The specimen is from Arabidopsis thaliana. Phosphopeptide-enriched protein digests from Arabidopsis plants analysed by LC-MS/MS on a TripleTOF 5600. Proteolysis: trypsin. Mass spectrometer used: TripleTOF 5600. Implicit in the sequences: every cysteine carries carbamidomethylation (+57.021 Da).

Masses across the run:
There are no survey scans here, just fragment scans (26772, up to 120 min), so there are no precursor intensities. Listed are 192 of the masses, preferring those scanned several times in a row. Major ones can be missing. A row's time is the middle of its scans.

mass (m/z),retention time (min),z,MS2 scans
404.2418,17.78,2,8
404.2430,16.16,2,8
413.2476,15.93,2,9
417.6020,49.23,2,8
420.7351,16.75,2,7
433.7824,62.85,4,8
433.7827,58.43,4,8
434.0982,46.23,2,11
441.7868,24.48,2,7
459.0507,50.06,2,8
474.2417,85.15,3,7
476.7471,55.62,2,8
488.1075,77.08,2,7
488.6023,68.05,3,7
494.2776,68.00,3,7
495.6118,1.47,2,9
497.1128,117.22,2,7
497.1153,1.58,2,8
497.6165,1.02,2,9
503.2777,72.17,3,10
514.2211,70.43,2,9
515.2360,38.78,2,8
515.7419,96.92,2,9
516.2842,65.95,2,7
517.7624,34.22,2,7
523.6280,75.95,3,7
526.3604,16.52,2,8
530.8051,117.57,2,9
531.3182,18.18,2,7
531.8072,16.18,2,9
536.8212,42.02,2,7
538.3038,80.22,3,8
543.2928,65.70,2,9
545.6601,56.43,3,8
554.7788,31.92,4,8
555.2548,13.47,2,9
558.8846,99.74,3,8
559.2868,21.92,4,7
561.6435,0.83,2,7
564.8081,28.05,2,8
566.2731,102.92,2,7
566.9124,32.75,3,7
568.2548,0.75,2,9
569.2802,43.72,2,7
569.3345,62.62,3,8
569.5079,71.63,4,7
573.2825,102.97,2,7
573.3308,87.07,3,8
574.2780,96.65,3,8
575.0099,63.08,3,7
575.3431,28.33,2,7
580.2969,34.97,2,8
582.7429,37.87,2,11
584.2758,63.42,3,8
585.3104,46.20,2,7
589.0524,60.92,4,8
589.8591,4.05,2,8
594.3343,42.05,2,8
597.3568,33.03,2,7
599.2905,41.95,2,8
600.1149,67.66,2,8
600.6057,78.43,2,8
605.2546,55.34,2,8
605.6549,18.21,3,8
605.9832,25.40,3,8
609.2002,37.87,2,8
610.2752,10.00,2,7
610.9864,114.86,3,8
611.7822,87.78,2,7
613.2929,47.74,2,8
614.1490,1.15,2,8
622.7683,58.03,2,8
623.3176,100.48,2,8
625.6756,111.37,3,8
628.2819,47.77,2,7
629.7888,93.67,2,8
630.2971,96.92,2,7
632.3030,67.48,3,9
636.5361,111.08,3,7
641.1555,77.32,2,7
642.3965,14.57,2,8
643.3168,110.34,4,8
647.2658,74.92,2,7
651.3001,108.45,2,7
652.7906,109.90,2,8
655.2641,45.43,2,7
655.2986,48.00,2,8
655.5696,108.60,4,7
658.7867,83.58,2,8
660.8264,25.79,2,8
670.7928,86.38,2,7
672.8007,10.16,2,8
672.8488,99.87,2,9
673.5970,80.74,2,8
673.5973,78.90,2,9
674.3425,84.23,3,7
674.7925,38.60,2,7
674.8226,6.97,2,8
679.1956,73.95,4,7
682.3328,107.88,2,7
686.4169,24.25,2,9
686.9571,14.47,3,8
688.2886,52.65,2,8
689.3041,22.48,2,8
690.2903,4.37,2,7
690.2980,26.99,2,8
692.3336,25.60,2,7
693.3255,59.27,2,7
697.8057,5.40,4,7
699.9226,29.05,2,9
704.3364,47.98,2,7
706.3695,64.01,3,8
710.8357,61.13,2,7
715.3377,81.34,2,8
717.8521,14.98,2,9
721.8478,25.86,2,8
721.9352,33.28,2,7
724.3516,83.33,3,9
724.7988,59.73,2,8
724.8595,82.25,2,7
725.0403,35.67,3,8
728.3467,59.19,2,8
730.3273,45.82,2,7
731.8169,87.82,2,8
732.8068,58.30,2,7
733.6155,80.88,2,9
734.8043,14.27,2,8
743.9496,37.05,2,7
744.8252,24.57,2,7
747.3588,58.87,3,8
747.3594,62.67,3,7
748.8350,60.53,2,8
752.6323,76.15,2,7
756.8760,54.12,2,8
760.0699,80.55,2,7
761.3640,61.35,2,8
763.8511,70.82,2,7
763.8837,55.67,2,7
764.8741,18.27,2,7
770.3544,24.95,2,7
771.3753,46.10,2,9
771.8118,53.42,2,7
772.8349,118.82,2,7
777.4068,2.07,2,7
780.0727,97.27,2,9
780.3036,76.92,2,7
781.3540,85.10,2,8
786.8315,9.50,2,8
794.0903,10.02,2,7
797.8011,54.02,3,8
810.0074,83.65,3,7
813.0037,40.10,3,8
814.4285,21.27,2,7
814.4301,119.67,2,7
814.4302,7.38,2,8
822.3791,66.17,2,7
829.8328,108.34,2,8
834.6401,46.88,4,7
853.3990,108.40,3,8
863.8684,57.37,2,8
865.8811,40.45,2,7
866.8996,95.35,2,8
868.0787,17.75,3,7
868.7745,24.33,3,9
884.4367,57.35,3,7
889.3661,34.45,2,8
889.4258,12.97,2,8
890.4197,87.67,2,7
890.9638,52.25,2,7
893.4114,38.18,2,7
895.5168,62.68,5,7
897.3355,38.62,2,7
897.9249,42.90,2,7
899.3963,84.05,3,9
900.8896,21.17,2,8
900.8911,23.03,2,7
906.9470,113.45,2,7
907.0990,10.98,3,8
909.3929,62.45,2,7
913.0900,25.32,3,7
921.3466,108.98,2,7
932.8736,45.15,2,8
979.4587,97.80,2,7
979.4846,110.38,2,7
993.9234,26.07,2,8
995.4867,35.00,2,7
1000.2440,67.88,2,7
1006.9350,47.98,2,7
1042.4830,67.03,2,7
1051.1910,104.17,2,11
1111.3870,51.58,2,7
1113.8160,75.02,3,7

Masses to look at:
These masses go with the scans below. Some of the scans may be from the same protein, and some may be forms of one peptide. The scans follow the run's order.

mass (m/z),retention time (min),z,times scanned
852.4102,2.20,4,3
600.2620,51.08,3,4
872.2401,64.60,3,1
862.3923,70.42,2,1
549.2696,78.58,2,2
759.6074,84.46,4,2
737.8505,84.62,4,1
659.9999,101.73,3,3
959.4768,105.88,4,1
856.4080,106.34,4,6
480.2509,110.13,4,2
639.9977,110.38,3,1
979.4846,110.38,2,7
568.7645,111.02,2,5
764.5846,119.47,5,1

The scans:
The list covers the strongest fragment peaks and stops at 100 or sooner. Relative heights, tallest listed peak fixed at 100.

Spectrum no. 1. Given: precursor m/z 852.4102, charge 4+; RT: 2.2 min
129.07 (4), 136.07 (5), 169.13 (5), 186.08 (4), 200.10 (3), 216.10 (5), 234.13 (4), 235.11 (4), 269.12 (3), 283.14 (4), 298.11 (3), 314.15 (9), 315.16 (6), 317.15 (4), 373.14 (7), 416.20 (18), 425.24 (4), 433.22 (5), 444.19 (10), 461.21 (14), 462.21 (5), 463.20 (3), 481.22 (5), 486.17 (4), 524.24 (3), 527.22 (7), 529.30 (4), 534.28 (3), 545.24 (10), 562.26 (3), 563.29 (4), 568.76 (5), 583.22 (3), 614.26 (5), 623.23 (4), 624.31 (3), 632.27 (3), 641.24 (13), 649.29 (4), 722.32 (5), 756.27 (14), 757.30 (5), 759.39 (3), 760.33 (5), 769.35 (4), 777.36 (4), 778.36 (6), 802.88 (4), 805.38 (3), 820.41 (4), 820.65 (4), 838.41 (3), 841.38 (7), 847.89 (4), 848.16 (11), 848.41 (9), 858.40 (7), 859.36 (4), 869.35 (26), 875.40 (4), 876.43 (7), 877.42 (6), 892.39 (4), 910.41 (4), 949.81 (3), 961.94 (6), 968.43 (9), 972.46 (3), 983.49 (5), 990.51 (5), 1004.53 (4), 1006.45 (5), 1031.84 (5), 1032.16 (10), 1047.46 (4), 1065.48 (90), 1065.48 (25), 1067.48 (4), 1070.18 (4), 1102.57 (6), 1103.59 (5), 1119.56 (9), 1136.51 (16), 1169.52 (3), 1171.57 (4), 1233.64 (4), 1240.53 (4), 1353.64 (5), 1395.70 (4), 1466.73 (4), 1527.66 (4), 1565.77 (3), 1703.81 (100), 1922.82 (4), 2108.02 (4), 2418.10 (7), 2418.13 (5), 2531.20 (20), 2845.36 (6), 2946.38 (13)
Peptide call: GAANFTSQVIIMNHPGQIGNGYAPVLDCHTSH
Confidence in the match: 99%
From: Elongation factor 1-alpha 1 (A1, P0DH99)
Explained peaks: 129.07 (b2) | 136.07 (imm Y) | 200.10 (b3) | 283.14 (internal PGQ) | 314.15 (b4) | 425.24 (internal PVLD) | 433.22 (a5) | 444.19 (b5-NH3) | 461.21 (b5) | 463.20 (y4-H2O) | 481.22 (y4) | 486.17 (internal CHTS) | 524.24 (y9-H2O^2+) | 545.24 (b6-NH3) | 562.26 (b6) | 568.76 (y10^2+) | 623.23 (y5-H2O) | 632.27 (b7-NH3) | 641.24 (y5) | 649.29 (b7) | 756.27 (y6) | 760.33 (b8-NH3) | 777.36 (b8) | 847.89 (precursor-H2O^4+) | 848.16 (precursor-NH3^4+) | 848.41 (precursor-NH3^4+ M+1) | 858.40 (b9-H2O) | 869.35 (y7) | 876.43 (b9) | 877.42 (y24^3+) | 961.94 (y18^2+) | 968.43 (y8) | 1031.84 (y28^3+) | 1047.46 (y9-H2O) | 1065.48 (y9) | 1102.57 (b11) | 1136.51 (y10) | 1171.57 (b23^2+) | 1233.64 (b12) | 1466.73 (b14-H2O) | 1527.66 (y14) | 1703.81 (precursor^2+) | 2108.02 (b21) | 2418.10 (y22) | 2531.20 (y23) | 2845.36 (y26) | 2946.38 (y27)

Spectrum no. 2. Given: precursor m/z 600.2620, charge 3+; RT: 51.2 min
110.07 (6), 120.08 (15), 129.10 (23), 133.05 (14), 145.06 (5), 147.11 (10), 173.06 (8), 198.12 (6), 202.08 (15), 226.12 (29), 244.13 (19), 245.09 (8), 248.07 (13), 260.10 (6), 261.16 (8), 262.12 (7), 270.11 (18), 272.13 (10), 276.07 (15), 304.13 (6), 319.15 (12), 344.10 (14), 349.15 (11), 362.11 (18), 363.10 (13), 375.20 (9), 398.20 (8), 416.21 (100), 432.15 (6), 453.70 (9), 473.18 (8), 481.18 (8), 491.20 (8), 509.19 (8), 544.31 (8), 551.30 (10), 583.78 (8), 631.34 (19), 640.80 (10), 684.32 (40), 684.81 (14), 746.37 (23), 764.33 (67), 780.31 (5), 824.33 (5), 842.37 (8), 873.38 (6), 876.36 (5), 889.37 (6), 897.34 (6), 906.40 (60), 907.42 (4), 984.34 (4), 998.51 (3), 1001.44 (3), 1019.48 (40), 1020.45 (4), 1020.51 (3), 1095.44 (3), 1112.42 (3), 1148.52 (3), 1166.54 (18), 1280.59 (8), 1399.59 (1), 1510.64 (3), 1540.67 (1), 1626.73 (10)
Peptide call: N(+0.98)GVCSNFLCDSKPGDK
Confidence in the match: 98%
From: Ferredoxin--NADP reductase, root isozyme 2, chloroplastic (RFNR2, Q9S9P8)
Explained peaks: 120.08 (imm F) | 129.10 (y1-H2O) | 147.11 (y1) | 173.06 (b2) | 244.13 (a3) | 248.07 (internal CS) | 261.16 (internal FL) | 270.11 (internal PGD) | 272.13 (b3) | 344.10 (internal CSN-H2O) | 349.15 (internal SNF) | 362.11 (internal CSN) | 375.20 (internal NFL) | 398.20 (y4-H2O) | 416.21 (y4) | 432.15 (b4) | 453.70 (y8^2+) | 544.31 (y5) | 583.78 (y10^2+) | 631.34 (y6) | 640.80 (y11^2+) | 684.32 (y12^2+) | 746.37 (y7) | 764.33 (y13^2+) | 780.31 (b7) | 842.37 (y15^2+) | 876.36 (b8-NH3) | 889.37 (y8-NH3) | 906.40 (y8) | 1019.48 (y9) | 1148.52 (y10-H2O) | 1166.54 (y10) | 1280.59 (y11) | 1510.64 (y13-NH3) | 1626.73 (y14)

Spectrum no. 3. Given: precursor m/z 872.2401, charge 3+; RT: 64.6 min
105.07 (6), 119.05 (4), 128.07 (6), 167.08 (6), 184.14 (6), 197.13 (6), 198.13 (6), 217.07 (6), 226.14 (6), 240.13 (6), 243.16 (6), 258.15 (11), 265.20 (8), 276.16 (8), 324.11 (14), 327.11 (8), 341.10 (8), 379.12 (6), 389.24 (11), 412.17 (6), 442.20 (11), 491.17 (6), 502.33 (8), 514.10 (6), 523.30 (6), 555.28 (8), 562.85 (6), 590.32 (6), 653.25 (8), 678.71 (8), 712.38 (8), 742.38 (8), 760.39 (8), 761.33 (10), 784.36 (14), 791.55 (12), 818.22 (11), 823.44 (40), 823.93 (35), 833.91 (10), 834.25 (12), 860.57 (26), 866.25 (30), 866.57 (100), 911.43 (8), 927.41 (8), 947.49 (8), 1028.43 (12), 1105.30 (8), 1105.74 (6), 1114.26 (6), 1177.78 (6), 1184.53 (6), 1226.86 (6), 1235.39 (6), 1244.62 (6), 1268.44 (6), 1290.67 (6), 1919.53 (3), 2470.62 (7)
Peptide call: none found

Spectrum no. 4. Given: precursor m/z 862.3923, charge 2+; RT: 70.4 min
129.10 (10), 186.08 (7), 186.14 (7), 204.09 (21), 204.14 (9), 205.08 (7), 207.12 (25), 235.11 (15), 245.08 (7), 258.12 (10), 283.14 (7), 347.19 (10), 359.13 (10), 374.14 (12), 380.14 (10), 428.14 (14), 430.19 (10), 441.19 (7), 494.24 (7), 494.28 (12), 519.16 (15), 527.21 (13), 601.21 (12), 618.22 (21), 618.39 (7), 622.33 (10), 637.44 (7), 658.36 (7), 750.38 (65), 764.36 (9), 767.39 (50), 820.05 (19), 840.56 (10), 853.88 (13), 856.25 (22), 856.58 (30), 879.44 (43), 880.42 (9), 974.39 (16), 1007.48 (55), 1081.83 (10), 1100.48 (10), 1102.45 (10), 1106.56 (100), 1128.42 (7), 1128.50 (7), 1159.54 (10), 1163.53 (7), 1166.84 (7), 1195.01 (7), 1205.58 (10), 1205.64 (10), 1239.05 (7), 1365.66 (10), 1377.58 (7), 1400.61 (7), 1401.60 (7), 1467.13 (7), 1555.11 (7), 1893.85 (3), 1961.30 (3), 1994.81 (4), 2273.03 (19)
Peptide call: DENCVVQEGAQFATR
Confidence in the match: 99%
From: Probable galactinol--sucrose galactosyltransferase 2 (RFS2, Q94A08)
Explained peaks: 245.08 (b2) | 359.13 (b3) | 494.28 (y4) | 519.16 (b4) | 618.22 (b5) | 622.33 (y5) | 750.38 (y7) | 853.88 (precursor-NH3^2+) | 879.44 (y8) | 974.39 (b8) | 1007.48 (y9) | 1102.45 (b10) | 1106.56 (y10) | 1205.64 (y11) | 1365.66 (y12) | 1377.58 (b12)

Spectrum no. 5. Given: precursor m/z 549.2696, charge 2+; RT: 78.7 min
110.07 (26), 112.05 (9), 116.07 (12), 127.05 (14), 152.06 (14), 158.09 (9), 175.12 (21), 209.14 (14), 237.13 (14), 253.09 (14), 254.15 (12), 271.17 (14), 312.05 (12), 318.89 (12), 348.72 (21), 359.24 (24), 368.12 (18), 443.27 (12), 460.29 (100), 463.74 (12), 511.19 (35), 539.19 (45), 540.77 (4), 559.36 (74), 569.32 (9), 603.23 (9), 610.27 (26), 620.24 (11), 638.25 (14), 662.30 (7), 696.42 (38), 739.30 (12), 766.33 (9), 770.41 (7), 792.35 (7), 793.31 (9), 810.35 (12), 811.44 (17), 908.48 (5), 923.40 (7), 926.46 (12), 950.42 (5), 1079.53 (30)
Peptide call: GNDDHVTAIR
Confidence in the match: 99%
From: 14-3-3-like protein GF14 omega (GRF2, Q01525)
Explained peaks: 110.07 (imm H) | 158.09 (y1-NH3) | 175.12 (y1) | 253.09 (internal DH) | 271.17 (y2-NH3) | 359.24 (y3) | 368.12 (internal DDH) | 460.29 (y4) | 463.74 (y8^2+) | 539.19 (b5) | 559.36 (y5) | 620.24 (b6-H2O) | 638.25 (b6) | 696.42 (y6) | 739.30 (b7) | 793.31 (b8-NH3) | 811.44 (y7) | 926.46 (y8)

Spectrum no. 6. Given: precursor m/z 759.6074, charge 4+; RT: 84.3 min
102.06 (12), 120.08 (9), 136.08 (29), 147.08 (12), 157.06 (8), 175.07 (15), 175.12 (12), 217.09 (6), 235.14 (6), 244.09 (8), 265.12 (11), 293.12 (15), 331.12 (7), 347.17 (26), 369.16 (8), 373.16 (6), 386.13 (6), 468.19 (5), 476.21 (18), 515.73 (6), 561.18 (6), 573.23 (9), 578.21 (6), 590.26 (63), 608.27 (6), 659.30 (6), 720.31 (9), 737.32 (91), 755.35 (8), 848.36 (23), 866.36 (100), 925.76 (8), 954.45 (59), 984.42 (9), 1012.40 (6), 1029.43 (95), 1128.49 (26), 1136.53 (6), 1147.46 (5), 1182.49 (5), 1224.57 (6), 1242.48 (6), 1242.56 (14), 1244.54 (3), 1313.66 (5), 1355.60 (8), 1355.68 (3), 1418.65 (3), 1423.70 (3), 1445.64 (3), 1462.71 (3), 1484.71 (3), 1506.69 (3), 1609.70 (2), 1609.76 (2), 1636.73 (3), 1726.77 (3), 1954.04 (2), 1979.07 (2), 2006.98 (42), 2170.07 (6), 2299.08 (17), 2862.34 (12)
Peptide call: SSSSNDYSRPTKIQELNVYEFNEGDR
Confidence in the match: 99%
From: Allene oxide cyclase 4, chloroplastic (AOC4, Q93ZC5)
Explained peaks: 136.08 (imm Y) | 157.06 (b2-H2O) | 175.07 (b2) | 175.12 (y1) | 244.09 (b3-H2O) | 331.12 (b4-H2O) | 347.17 (y3) | 369.16 (y6^2+) | 476.21 (y4) | 561.18 (b6-NH3) | 573.23 (y5-NH3) | 578.21 (b6) | 590.26 (y5) | 737.32 (y6) | 755.35 (precursor-NH3^4+) | 848.36 (y7-H2O) | 866.36 (y7) | 954.45 (b17^2+) | 1012.40 (y8-NH3) | 1029.43 (y8) | 1128.49 (y9) | 1182.49 (b11) | 1242.56 (y10) | 1355.60 (y11) | 1423.70 (b13) | 2006.98 (b18) | 2170.07 (b19) | 2299.08 (b20)

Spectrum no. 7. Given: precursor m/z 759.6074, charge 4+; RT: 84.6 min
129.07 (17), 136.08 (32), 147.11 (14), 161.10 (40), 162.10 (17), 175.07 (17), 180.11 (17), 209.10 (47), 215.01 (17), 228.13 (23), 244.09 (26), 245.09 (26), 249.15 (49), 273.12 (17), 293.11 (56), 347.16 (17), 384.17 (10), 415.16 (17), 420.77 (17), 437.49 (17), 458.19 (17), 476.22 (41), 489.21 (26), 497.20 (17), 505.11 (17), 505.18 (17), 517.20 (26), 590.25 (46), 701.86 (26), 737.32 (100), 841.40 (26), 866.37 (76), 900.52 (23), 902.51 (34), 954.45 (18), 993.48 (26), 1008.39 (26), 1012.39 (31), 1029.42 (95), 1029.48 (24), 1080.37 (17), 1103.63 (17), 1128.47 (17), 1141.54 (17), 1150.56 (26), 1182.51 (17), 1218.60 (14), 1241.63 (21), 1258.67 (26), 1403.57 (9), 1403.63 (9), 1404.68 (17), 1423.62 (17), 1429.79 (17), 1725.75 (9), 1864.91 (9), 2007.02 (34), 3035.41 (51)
The same precursor as scan 6 and at about the same time. Recurring here: that scan's b17^2+, y3, y4, y5, y6, y7 and y8.
Peptide call: SSSSNDYSRPTKIQELNVYEFNEGDR
Confidence in the match: 90%
From: Allene oxide cyclase 4, chloroplastic (AOC4, Q93ZC5)
Explained peaks: 136.08 (imm Y) | 244.09 (b3-H2O) | 273.12 (y2-NH3) | 347.16 (y3) | 476.22 (y4) | 590.25 (y5) | 737.32 (y6) | 866.37 (y7) | 954.45 (b17^2+) | 1012.39 (y8-NH3) | 1029.42 (y8) | 1141.54 (b20-NH3^2+) | 1182.51 (b11) | 3035.41 (precursor)

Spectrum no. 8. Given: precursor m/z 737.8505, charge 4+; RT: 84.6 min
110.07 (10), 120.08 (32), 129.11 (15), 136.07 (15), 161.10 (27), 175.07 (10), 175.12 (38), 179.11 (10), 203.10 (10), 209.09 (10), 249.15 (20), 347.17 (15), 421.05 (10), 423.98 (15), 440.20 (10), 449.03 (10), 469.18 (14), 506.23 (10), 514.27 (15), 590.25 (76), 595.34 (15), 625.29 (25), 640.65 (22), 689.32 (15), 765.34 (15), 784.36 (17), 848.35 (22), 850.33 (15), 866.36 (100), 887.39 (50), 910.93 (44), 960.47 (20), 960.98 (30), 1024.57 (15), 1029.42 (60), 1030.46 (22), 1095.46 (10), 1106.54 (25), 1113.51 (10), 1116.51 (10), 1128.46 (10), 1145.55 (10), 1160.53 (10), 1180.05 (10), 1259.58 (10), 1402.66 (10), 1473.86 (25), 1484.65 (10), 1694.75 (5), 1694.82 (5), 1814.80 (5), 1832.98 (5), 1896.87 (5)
Against scan 6, the neutral mass is about 87.03 Da lighter. Recurring here: scan 6's b2, y1, y3, y5, y7 and y8. Moved by the same mass, divided by the ion's charge: that scan's b11 to 1095.46 (b10 here), b17^2+ to 910.93 (b16^2+ here).
Peptide call: SSSNDYSRPTKIQELNVYEFNEGDR
Confidence in the match: 90%
From: Allene oxide cyclase 4, chloroplastic (AOC4, Q93ZC5)
Explained peaks: 175.07 (b2) | 175.12 (y1) | 347.17 (y3) | 590.25 (y5) | 640.65 (b17^3+) | 848.35 (y7-H2O) | 866.36 (y7) | 910.93 (b16^2+) | 960.47 (b17^2+) | 1029.42 (y8) | 1095.46 (b10) | 1106.54 (b19^2+) | 1180.05 (b20^2+) | 1484.65 (y12)

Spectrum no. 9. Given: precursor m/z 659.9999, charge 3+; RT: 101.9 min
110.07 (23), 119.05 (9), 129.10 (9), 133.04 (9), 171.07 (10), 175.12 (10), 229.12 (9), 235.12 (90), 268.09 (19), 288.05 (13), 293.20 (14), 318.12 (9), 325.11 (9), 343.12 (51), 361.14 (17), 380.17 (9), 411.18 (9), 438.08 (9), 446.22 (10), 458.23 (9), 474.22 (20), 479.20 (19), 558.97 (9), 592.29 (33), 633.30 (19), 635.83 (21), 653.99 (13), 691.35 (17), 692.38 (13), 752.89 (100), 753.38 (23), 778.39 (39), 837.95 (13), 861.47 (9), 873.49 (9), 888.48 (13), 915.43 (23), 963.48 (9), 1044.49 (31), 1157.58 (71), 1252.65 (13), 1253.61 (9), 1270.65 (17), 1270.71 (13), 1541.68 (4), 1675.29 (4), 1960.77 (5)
Peptide call: DSTGIPHILEHSVLCGSR
Confidence in the match: 99%
From: Presequence protease 1, chloroplastic/mitochondrial (PREP1, Q9LJL3) (or a close relative)
Explained peaks: 110.07 (imm H) | 133.04 (imm C(cam)) | 235.12 (internal PH) | 343.12 (b4-H2O) | 361.14 (b4) | 458.23 (y8^2+) | 474.22 (b5) | 479.20 (y4) | 592.29 (y5) | 635.83 (y11^2+) | 653.99 (precursor-H2O^3+) | 691.35 (y6) | 752.89 (y13^2+) | 778.39 (y7) | 837.95 (y15^2+) | 888.48 (y16^2+) | 915.43 (y8) | 1044.49 (y9) | 1157.58 (y10) | 1252.65 (y11-H2O) | 1253.61 (y11-NH3) | 1270.65 (y11)

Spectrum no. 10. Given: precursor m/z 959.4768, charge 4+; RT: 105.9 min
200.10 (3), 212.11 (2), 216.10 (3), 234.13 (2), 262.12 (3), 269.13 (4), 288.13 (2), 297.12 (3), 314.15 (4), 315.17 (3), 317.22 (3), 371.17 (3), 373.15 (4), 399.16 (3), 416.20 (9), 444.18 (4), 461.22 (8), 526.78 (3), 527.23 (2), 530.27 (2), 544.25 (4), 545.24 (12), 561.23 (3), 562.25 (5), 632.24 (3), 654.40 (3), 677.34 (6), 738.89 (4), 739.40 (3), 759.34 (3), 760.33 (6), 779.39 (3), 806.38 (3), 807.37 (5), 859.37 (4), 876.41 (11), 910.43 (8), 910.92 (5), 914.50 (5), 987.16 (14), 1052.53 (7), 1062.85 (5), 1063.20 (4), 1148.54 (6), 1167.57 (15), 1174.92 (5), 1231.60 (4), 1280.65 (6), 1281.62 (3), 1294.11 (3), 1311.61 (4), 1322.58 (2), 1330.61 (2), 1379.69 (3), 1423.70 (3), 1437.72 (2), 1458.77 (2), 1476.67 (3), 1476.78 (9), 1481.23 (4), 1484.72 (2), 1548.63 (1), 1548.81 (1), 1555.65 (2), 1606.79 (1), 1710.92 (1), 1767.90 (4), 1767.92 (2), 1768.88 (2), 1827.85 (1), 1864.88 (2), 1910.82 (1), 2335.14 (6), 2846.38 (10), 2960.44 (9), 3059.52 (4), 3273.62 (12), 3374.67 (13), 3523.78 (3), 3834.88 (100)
Relative to scan 1, the neutral mass is about 428.27 Da heavier. Recurring here: that scan's b3, b4, b5, b6 and b9. Shifted by that mass: scan 1's y22 to 2846.38 (y26 here), y26 to 3273.62 (y30 here), y27 to 3374.67 (y31 here).
Peptide call: GAANFTSQVIIM(+15.99)NHPGQIGN(+0.98)GYAPVLDCHTSHIAVK
Confidence in the match: 65%
Next best: GAANFTSQVIIM(+15.99)NHPGQ(+0.98)IGNGYAPVLDCHTSHIAVK (5%); GAANFTSQVIIM(+15.99)NHPGQIGNGYAPVLDCHTSHIAVK at M+1 (5%)
From: Elongation factor 1-alpha 1 (A1, P0DH99), if the peptide is right
Explained peaks under the best match: 200.10 (b3) | 262.12 (internal NF) | 297.12 (b4-NH3) | 314.15 (b4) | 315.17 (internal SQV) | 444.18 (b5-NH3) | 461.22 (b5) | 526.78 (y9^2+) | 544.25 (b6-H2O) | 545.24 (b6-NH3) | 562.25 (b6) | 654.40 (y6) | 738.89 (y13^2+) | 759.34 (b8-H2O) | 760.33 (b8-NH3) | 876.41 (b9) | 987.16 (y27^3+) | 1052.53 (y9) | 1062.85 (y29^3+) | 1167.57 (y10) | 1231.60 (b12-H2O) | 1280.65 (y11) | 1379.69 (y12) | 1423.70 (y26^2+) | 1458.77 (y13-H2O) | 1476.78 (y13) | 1767.90 (y16) | 1864.88 (y17-H2O) | 2335.14 (y22) | 2846.38 (y26) | 3273.62 (y30) | 3374.67 (y31) | 3834.88 (precursor)

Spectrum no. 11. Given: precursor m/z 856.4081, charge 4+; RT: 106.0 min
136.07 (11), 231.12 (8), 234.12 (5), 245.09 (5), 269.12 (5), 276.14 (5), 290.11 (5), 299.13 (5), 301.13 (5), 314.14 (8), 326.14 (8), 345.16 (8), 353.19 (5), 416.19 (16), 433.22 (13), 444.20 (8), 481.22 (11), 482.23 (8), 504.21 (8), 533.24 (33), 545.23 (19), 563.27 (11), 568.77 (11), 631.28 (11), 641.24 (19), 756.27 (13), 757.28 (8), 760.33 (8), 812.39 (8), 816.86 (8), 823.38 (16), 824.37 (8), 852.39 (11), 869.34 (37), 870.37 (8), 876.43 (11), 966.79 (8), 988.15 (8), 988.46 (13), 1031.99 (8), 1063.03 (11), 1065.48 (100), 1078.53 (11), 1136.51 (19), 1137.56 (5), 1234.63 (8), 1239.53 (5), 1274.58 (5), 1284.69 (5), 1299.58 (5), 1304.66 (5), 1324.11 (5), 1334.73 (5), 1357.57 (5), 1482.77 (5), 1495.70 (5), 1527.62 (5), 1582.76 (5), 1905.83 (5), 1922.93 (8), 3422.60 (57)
Compared with scan 1, this peptide measures about 15.99 Da heavier. Shared peaks include that scan's b9, y4, y5, y6, y7, y9, y10 and y10^2+.
Peptide call: GAANFTSQVIIM(+15.99)NHPGQIGNGYAPVLDCHTSH
Confidence in the match: 60%
Next best: GAANFTSQVIIMNHP(+15.99)GQIGNGYAPVLDCHTSH (25%)
The peaks do not settle the modification site.
From: Elongation factor 1-alpha 1 (A1, P0DH99)
Explained peaks under the best match: 314.14 (b4) | 326.14 (y3-H2O) | 481.22 (y4) | 533.24 (y9^2+) | 545.23 (b6-NH3) | 568.77 (y10^2+) | 631.28 (b7-H2O) | 641.24 (y5) | 756.27 (y6) | 760.33 (b8-NH3) | 869.34 (y7) | 876.43 (b9) | 988.15 (y27^3+) | 1065.48 (y9) | 1136.51 (y10) | 1299.58 (y11) | 1905.83 (y18-NH3) | 3422.60 (precursor)

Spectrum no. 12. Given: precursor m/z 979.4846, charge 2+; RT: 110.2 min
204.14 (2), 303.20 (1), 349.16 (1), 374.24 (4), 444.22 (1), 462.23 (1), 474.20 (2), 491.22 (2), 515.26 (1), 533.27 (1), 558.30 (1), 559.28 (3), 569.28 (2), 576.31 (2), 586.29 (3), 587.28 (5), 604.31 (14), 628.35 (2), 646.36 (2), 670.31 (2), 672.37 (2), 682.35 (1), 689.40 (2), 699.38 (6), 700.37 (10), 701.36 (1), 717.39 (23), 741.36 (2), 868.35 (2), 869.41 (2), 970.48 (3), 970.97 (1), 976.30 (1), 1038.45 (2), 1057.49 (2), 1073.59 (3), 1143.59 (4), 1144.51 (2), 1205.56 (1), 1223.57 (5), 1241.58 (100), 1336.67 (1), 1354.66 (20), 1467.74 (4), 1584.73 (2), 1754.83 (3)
Peptide call: no peptide assigned

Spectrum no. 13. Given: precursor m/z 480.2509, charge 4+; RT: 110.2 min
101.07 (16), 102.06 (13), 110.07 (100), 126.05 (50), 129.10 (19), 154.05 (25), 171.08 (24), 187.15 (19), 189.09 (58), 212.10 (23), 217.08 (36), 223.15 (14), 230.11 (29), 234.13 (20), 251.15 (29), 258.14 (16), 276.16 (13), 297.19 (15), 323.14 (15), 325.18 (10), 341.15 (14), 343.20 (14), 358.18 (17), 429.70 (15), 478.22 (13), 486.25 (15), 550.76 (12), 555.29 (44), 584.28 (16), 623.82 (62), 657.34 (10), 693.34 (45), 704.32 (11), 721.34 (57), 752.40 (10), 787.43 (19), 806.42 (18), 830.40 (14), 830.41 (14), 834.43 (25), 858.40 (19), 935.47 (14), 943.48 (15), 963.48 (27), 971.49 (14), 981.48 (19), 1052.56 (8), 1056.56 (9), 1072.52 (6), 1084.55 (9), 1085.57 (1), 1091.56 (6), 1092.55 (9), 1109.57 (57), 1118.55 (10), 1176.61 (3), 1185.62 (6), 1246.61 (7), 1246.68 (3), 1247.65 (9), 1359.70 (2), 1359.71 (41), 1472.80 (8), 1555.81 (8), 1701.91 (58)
Peptide call: SEGATILHGGSRPEHLEK
Confidence in the match: 99%
From: Aminoaldehyde dehydrogenase ALDH10A8, chloroplastic (ALDH10A8, Q9S795)
Explained peaks: 102.06 (imm E) | 110.07 (imm H) | 129.10 (y1-H2O) | 189.09 (a2) | 212.10 (internal GAT-H2O) | 217.08 (b2) | 223.15 (internal LH-CO) | 230.11 (internal GAT) | 251.15 (internal LH) | 258.14 (y2-H2O) | 276.16 (y2) | 555.29 (y10^2+) | 623.82 (y11^2+) | 752.40 (y6) | 787.43 (y14^2+) | 1052.56 (y9) | 1091.56 (y10-H2O) | 1092.55 (y10-NH3) | 1109.57 (y10) | 1246.61 (y11) | 1359.71 (y12) | 1472.80 (y13) | 1701.91 (y16)

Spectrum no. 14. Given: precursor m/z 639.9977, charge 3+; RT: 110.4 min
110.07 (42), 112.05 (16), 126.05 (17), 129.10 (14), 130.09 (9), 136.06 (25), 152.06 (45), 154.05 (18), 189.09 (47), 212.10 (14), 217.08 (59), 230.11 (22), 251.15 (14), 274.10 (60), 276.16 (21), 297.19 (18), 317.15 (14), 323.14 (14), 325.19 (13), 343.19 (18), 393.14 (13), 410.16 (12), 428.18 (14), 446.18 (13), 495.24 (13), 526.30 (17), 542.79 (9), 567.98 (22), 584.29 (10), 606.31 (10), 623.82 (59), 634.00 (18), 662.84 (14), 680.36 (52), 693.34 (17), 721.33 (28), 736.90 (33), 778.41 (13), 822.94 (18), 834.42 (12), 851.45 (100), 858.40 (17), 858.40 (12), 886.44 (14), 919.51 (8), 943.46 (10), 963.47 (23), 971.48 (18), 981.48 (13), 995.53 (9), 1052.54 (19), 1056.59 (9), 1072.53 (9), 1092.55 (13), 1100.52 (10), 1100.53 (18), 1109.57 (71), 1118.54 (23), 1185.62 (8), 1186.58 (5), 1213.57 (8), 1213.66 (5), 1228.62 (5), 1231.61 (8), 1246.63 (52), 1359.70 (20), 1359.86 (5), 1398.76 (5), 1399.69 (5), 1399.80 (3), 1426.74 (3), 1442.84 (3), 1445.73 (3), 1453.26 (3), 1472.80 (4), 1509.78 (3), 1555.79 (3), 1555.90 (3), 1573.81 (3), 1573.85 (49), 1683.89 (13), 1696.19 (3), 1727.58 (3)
Same neutral mass as scan 13, at another charge and at about the same time. Recurring here: that scan's b2, y9, y10, y11, y11^2+, y12 and y13.
Peptide call: SEGATILHGGSRPEHLEK
Confidence in the match: 99%
From: Aminoaldehyde dehydrogenase ALDH10A8, chloroplastic (ALDH10A8, Q9S795)
Explained peaks: 110.07 (imm H) | 130.09 (y1-NH3) | 189.09 (a2) | 217.08 (b2) | 251.15 (internal LH) | 274.10 (b3) | 428.18 (b5-H2O) | 446.18 (b5) | 526.30 (y4) | 623.82 (y11^2+) | 634.00 (precursor-H2O^3+) | 680.36 (y12^2+) | 736.90 (y13^2+) | 778.41 (y14-H2O^2+) | 822.94 (y15^2+) | 851.45 (y16^2+) | 886.44 (b17^2+) | 995.53 (y8) | 1052.54 (y9) | 1092.55 (y10-NH3) | 1109.57 (y10) | 1228.62 (y11-H2O) | 1246.63 (y11) | 1359.70 (y12) | 1472.80 (y13) | 1573.85 (y14) | 1683.89 (y16-H2O)

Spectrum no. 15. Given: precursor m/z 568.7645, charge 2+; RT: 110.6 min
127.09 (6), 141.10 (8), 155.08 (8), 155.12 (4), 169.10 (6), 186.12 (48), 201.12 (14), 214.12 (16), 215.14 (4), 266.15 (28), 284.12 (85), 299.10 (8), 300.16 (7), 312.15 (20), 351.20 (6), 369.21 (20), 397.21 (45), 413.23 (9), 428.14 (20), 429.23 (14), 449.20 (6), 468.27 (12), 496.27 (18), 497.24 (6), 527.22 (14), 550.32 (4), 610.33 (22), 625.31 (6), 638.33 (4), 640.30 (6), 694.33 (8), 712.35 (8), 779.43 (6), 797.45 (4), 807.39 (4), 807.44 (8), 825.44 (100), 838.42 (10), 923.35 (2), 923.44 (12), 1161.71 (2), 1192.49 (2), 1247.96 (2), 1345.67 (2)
Peptide call: unidentified

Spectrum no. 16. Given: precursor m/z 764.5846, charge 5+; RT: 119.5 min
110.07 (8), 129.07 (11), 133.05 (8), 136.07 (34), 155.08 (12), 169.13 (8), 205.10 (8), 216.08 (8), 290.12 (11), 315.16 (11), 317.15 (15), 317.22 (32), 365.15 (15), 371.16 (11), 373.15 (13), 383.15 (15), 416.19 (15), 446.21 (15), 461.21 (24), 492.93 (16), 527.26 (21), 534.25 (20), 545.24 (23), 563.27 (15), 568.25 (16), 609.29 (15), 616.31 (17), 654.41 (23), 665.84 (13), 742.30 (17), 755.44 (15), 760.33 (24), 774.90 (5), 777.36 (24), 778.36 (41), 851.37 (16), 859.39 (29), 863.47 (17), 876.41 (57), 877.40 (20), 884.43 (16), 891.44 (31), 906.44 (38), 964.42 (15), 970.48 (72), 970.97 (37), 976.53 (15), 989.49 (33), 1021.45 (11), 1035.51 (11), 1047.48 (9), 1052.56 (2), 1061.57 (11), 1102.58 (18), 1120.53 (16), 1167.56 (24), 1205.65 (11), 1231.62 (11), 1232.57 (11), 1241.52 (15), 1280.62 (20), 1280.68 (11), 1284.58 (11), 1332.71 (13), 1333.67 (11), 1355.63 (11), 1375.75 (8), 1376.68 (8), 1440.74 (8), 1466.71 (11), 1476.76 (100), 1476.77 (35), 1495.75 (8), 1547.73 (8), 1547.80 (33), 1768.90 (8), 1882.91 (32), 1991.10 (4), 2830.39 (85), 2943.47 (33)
Against scan 1, the neutral mass is about 412.27 Da heavier. Recurring here: scan 1's b2, b5, b8, b9 and b11. Moved by the same mass: scan 1's y22 to 2830.39 (y26 here), y23 to 2943.47 (y27 here).
Peptide call: GAANFTSQVIIMNHPGQIGN(+0.98)GYAPVLDCHTSHIAVK
Confidence in the match: 80%
Next best: GAANFTSQVIIMNHPGQIGNGYAPVLDCHTSHIAVK at M+1 (5%)
The 1 Da shift has two readings: isotope or deamidation.
From: Elongation factor 1-alpha 1 (A1, P0DH99)
Explained peaks under the best match: 110.07 (imm H) | 129.07 (b2) | 136.07 (imm Y) | 317.15 (internal TSQ) | 317.22 (y3) | 383.15 (internal MNH) | 461.21 (b5) | 492.93 (y13^3+) | 545.24 (b6-NH3) | 755.44 (y7) | 760.33 (b8-NH3) | 777.36 (b8) | 859.39 (b9-NH3) | 876.41 (b9) | 884.43 (y16^2+) | 906.44 (y25^3+) | 970.48 (y18^2+) | 989.49 (b10) | 1035.51 (y9-NH3) | 1102.58 (b11) | 1167.56 (y10) | 1280.62 (y11) | 1466.71 (b14-H2O) | 1476.76 (y13) | 1547.80 (y14) | 1882.91 (y17) | 2830.39 (y26) | 2943.47 (y27)

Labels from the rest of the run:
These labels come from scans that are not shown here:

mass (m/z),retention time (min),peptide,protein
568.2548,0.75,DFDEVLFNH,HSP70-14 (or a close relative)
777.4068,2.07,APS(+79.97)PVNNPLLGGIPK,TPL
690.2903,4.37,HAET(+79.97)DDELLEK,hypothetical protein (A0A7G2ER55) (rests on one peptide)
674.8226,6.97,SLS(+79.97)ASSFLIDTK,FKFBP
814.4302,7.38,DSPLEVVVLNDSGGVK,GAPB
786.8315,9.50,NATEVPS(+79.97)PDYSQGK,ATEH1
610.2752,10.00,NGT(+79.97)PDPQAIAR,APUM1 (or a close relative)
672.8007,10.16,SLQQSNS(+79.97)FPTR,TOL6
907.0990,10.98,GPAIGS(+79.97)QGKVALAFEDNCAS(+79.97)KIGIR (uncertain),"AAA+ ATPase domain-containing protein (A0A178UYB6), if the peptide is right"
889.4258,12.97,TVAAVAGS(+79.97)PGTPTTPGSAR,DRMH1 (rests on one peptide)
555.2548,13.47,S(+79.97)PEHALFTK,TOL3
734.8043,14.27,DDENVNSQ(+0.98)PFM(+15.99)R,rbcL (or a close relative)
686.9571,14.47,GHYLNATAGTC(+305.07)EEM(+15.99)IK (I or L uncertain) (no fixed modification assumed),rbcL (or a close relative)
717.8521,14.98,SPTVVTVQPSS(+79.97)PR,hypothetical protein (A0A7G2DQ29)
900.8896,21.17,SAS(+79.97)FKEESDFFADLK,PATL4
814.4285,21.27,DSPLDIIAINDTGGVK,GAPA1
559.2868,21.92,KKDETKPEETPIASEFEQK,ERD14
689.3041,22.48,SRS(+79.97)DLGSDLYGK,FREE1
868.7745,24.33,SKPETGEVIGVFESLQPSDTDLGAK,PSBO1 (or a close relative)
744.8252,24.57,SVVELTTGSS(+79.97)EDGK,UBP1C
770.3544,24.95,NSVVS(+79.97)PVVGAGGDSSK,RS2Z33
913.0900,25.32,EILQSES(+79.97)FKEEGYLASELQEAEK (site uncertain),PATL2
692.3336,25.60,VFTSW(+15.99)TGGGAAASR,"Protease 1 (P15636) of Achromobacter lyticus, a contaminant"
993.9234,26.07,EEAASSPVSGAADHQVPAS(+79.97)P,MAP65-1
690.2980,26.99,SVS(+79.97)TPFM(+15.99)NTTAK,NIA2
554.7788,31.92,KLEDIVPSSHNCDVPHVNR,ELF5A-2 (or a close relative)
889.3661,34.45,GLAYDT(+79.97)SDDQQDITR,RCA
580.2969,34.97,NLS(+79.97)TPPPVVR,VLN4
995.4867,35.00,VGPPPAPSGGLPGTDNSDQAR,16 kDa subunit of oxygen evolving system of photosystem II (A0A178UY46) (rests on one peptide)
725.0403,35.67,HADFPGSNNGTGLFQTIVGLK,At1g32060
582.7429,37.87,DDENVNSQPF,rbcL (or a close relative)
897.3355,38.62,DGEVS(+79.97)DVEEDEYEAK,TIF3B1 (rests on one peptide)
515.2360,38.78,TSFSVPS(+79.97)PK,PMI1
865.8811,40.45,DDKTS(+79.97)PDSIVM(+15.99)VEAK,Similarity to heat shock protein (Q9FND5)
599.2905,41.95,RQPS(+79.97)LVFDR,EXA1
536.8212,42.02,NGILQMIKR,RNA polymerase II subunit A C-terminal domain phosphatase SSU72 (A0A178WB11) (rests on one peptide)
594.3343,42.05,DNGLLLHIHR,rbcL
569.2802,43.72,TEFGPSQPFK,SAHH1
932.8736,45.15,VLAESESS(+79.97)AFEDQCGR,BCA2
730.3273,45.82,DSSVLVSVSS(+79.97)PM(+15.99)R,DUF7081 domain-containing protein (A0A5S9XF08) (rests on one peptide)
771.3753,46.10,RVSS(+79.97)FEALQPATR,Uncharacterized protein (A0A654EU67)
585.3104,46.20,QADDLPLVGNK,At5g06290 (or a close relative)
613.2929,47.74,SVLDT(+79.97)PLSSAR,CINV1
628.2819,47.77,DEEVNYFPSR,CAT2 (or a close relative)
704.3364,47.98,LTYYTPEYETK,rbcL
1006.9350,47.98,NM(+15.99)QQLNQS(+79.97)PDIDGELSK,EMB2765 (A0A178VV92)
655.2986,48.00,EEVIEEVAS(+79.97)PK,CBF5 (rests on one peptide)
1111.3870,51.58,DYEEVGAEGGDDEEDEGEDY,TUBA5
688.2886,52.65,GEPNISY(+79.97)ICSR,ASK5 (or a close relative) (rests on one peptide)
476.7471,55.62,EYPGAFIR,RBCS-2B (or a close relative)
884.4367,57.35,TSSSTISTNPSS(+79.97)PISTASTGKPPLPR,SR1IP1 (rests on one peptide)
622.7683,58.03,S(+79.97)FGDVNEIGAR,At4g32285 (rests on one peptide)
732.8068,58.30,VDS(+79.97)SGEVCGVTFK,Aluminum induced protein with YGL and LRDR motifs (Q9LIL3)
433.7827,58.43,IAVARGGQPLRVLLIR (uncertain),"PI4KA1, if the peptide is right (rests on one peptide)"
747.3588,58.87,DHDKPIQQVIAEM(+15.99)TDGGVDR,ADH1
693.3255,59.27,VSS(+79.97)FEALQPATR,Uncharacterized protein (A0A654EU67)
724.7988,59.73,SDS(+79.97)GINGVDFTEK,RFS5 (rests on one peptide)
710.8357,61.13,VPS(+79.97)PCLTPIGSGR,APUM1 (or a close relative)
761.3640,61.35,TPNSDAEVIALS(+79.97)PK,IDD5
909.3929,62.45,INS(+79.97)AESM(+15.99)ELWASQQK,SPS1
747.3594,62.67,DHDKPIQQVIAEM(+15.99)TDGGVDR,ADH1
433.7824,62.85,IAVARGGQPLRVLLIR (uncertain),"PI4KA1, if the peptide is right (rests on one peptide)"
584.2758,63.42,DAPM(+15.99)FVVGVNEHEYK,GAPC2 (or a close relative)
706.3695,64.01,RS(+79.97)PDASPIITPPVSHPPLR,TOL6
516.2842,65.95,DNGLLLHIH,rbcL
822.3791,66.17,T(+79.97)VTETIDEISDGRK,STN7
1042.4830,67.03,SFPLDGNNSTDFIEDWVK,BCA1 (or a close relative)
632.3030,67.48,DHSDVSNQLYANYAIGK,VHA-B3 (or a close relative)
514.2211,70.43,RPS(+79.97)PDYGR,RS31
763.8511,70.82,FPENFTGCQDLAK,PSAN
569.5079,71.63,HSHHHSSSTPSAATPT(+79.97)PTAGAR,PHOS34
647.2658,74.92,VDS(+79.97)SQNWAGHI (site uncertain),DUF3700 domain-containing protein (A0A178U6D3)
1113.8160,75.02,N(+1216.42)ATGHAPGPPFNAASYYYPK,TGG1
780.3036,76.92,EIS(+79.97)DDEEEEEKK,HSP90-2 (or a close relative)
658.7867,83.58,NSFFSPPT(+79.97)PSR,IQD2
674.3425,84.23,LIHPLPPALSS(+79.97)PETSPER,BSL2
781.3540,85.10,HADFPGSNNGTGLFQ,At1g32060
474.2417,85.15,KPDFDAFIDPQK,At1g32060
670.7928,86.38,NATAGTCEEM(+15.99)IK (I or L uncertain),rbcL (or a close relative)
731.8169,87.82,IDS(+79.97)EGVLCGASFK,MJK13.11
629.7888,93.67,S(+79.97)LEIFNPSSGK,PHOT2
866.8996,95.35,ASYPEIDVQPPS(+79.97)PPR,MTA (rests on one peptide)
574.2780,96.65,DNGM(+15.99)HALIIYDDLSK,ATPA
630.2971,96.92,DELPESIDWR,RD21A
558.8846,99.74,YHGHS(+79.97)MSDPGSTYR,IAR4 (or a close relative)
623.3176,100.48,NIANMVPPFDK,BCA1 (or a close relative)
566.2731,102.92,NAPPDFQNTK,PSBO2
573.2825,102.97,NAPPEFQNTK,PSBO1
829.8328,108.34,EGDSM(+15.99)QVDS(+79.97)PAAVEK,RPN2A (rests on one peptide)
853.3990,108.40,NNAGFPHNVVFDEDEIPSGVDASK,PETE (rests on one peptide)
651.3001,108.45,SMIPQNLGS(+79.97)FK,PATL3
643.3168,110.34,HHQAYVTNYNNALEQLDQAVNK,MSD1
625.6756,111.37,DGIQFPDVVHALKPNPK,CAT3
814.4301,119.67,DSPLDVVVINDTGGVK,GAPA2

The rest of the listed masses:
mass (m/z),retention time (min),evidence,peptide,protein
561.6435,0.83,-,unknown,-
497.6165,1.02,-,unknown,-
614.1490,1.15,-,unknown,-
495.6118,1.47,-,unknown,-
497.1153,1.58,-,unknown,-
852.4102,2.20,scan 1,GAANFTSQVIIMNHPGQIGNGYAPVLDCHTSH,A1
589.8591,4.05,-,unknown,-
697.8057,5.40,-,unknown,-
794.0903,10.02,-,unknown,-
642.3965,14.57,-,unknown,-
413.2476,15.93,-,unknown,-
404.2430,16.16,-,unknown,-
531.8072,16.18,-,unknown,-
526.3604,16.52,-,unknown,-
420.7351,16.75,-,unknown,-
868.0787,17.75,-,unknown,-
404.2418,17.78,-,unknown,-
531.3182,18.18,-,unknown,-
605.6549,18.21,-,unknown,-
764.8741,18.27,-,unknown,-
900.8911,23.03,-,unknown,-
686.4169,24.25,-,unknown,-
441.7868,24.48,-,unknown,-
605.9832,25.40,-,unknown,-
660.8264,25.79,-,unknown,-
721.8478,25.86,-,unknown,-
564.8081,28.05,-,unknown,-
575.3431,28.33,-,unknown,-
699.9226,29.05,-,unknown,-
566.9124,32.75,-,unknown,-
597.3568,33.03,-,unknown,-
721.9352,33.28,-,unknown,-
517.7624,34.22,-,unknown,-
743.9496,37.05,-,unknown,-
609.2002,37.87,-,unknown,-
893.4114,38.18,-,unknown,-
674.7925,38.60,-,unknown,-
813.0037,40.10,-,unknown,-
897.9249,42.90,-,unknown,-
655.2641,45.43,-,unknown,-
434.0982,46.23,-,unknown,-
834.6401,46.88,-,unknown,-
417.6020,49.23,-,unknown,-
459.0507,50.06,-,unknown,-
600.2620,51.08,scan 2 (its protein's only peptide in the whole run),N(+0.98)GVCSNFLCDSKPGDK,RFNR2 (rests on one peptide)
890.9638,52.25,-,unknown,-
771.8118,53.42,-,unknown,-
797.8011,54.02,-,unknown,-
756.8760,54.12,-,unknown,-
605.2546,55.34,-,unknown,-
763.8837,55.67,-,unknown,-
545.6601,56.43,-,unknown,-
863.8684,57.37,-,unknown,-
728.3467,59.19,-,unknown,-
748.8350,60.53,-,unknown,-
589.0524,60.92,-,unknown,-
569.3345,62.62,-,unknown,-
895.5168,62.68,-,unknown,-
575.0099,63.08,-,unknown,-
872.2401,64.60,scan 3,unknown,-
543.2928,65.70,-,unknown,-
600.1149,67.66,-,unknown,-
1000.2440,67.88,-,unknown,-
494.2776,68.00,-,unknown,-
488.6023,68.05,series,"probably a PEG-type polymer or detergent, in a series 44.026 Da apart in neutral mass",-
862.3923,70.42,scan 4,DENCVVQEGAQFATR,RFS2
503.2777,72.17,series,"probably a PEG-type polymer or detergent, in a series 44.026 Da apart in neutral mass",-
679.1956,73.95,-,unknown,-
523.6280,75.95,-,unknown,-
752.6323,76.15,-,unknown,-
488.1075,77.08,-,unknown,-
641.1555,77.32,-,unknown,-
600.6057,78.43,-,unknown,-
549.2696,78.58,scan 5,GNDDHVTAIR,GRF2
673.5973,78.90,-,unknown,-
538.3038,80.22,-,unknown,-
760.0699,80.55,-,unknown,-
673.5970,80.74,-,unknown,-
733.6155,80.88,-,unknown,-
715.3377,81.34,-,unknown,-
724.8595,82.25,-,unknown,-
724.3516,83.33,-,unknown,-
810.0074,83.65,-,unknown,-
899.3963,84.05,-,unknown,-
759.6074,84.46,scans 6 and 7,SSSSNDYSRPTKIQELNVYEFNEGDR,AOC4
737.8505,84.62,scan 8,SSSNDYSRPTKIQELNVYEFNEGDR,AOC4
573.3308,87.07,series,"probably a PEG-type polymer or detergent, in a series 44.026 Da apart in neutral mass",-
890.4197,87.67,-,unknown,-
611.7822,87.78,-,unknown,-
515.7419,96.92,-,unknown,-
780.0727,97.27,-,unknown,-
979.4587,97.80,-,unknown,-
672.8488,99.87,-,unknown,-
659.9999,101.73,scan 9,DSTGIPHILEHSVLCGSR,PREP1 (or a close relative)
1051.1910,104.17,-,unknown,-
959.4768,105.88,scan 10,GAANFTSQVIIM(+15.99)NHPGQIGN(+0.98)GYAPVLDCHTSHIAVK (uncertain),"A1, if the peptide is right"
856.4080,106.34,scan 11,GAANFTSQVIIM(+15.99)NHPGQIGNGYAPVLDCHTSH (site uncertain),A1
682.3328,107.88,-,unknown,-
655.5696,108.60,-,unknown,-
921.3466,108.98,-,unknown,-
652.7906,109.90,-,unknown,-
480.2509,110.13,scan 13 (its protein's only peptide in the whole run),SEGATILHGGSRPEHLEK,ALDH10A8 (rests on one peptide)
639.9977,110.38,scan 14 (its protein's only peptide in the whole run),SEGATILHGGSRPEHLEK,ALDH10A8 (rests on one peptide)
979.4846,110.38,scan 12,unknown,-
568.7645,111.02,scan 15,unknown,-
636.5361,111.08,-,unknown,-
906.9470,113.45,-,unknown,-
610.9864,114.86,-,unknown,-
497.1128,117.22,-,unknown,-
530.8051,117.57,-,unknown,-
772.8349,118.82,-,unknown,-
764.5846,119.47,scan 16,GAANFTSQVIIMNHPGQIGN(+0.98)GYAPVLDCHTSHIAVK (uncertain),A1

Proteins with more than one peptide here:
- Scans 1, 11 and 16: 2 peptides of Elongation factor 1-alpha 1 (A1, P0DH99). These scans cover residues 324-359 of its 449 residues. Scan 10 may belong here too.
- Scans 6, 7 and 8: 2 peptides of Allene oxide cyclase 4, chloroplastic (AOC4, Q93ZC5). These scans cover residues 69-94 of its 254 residues.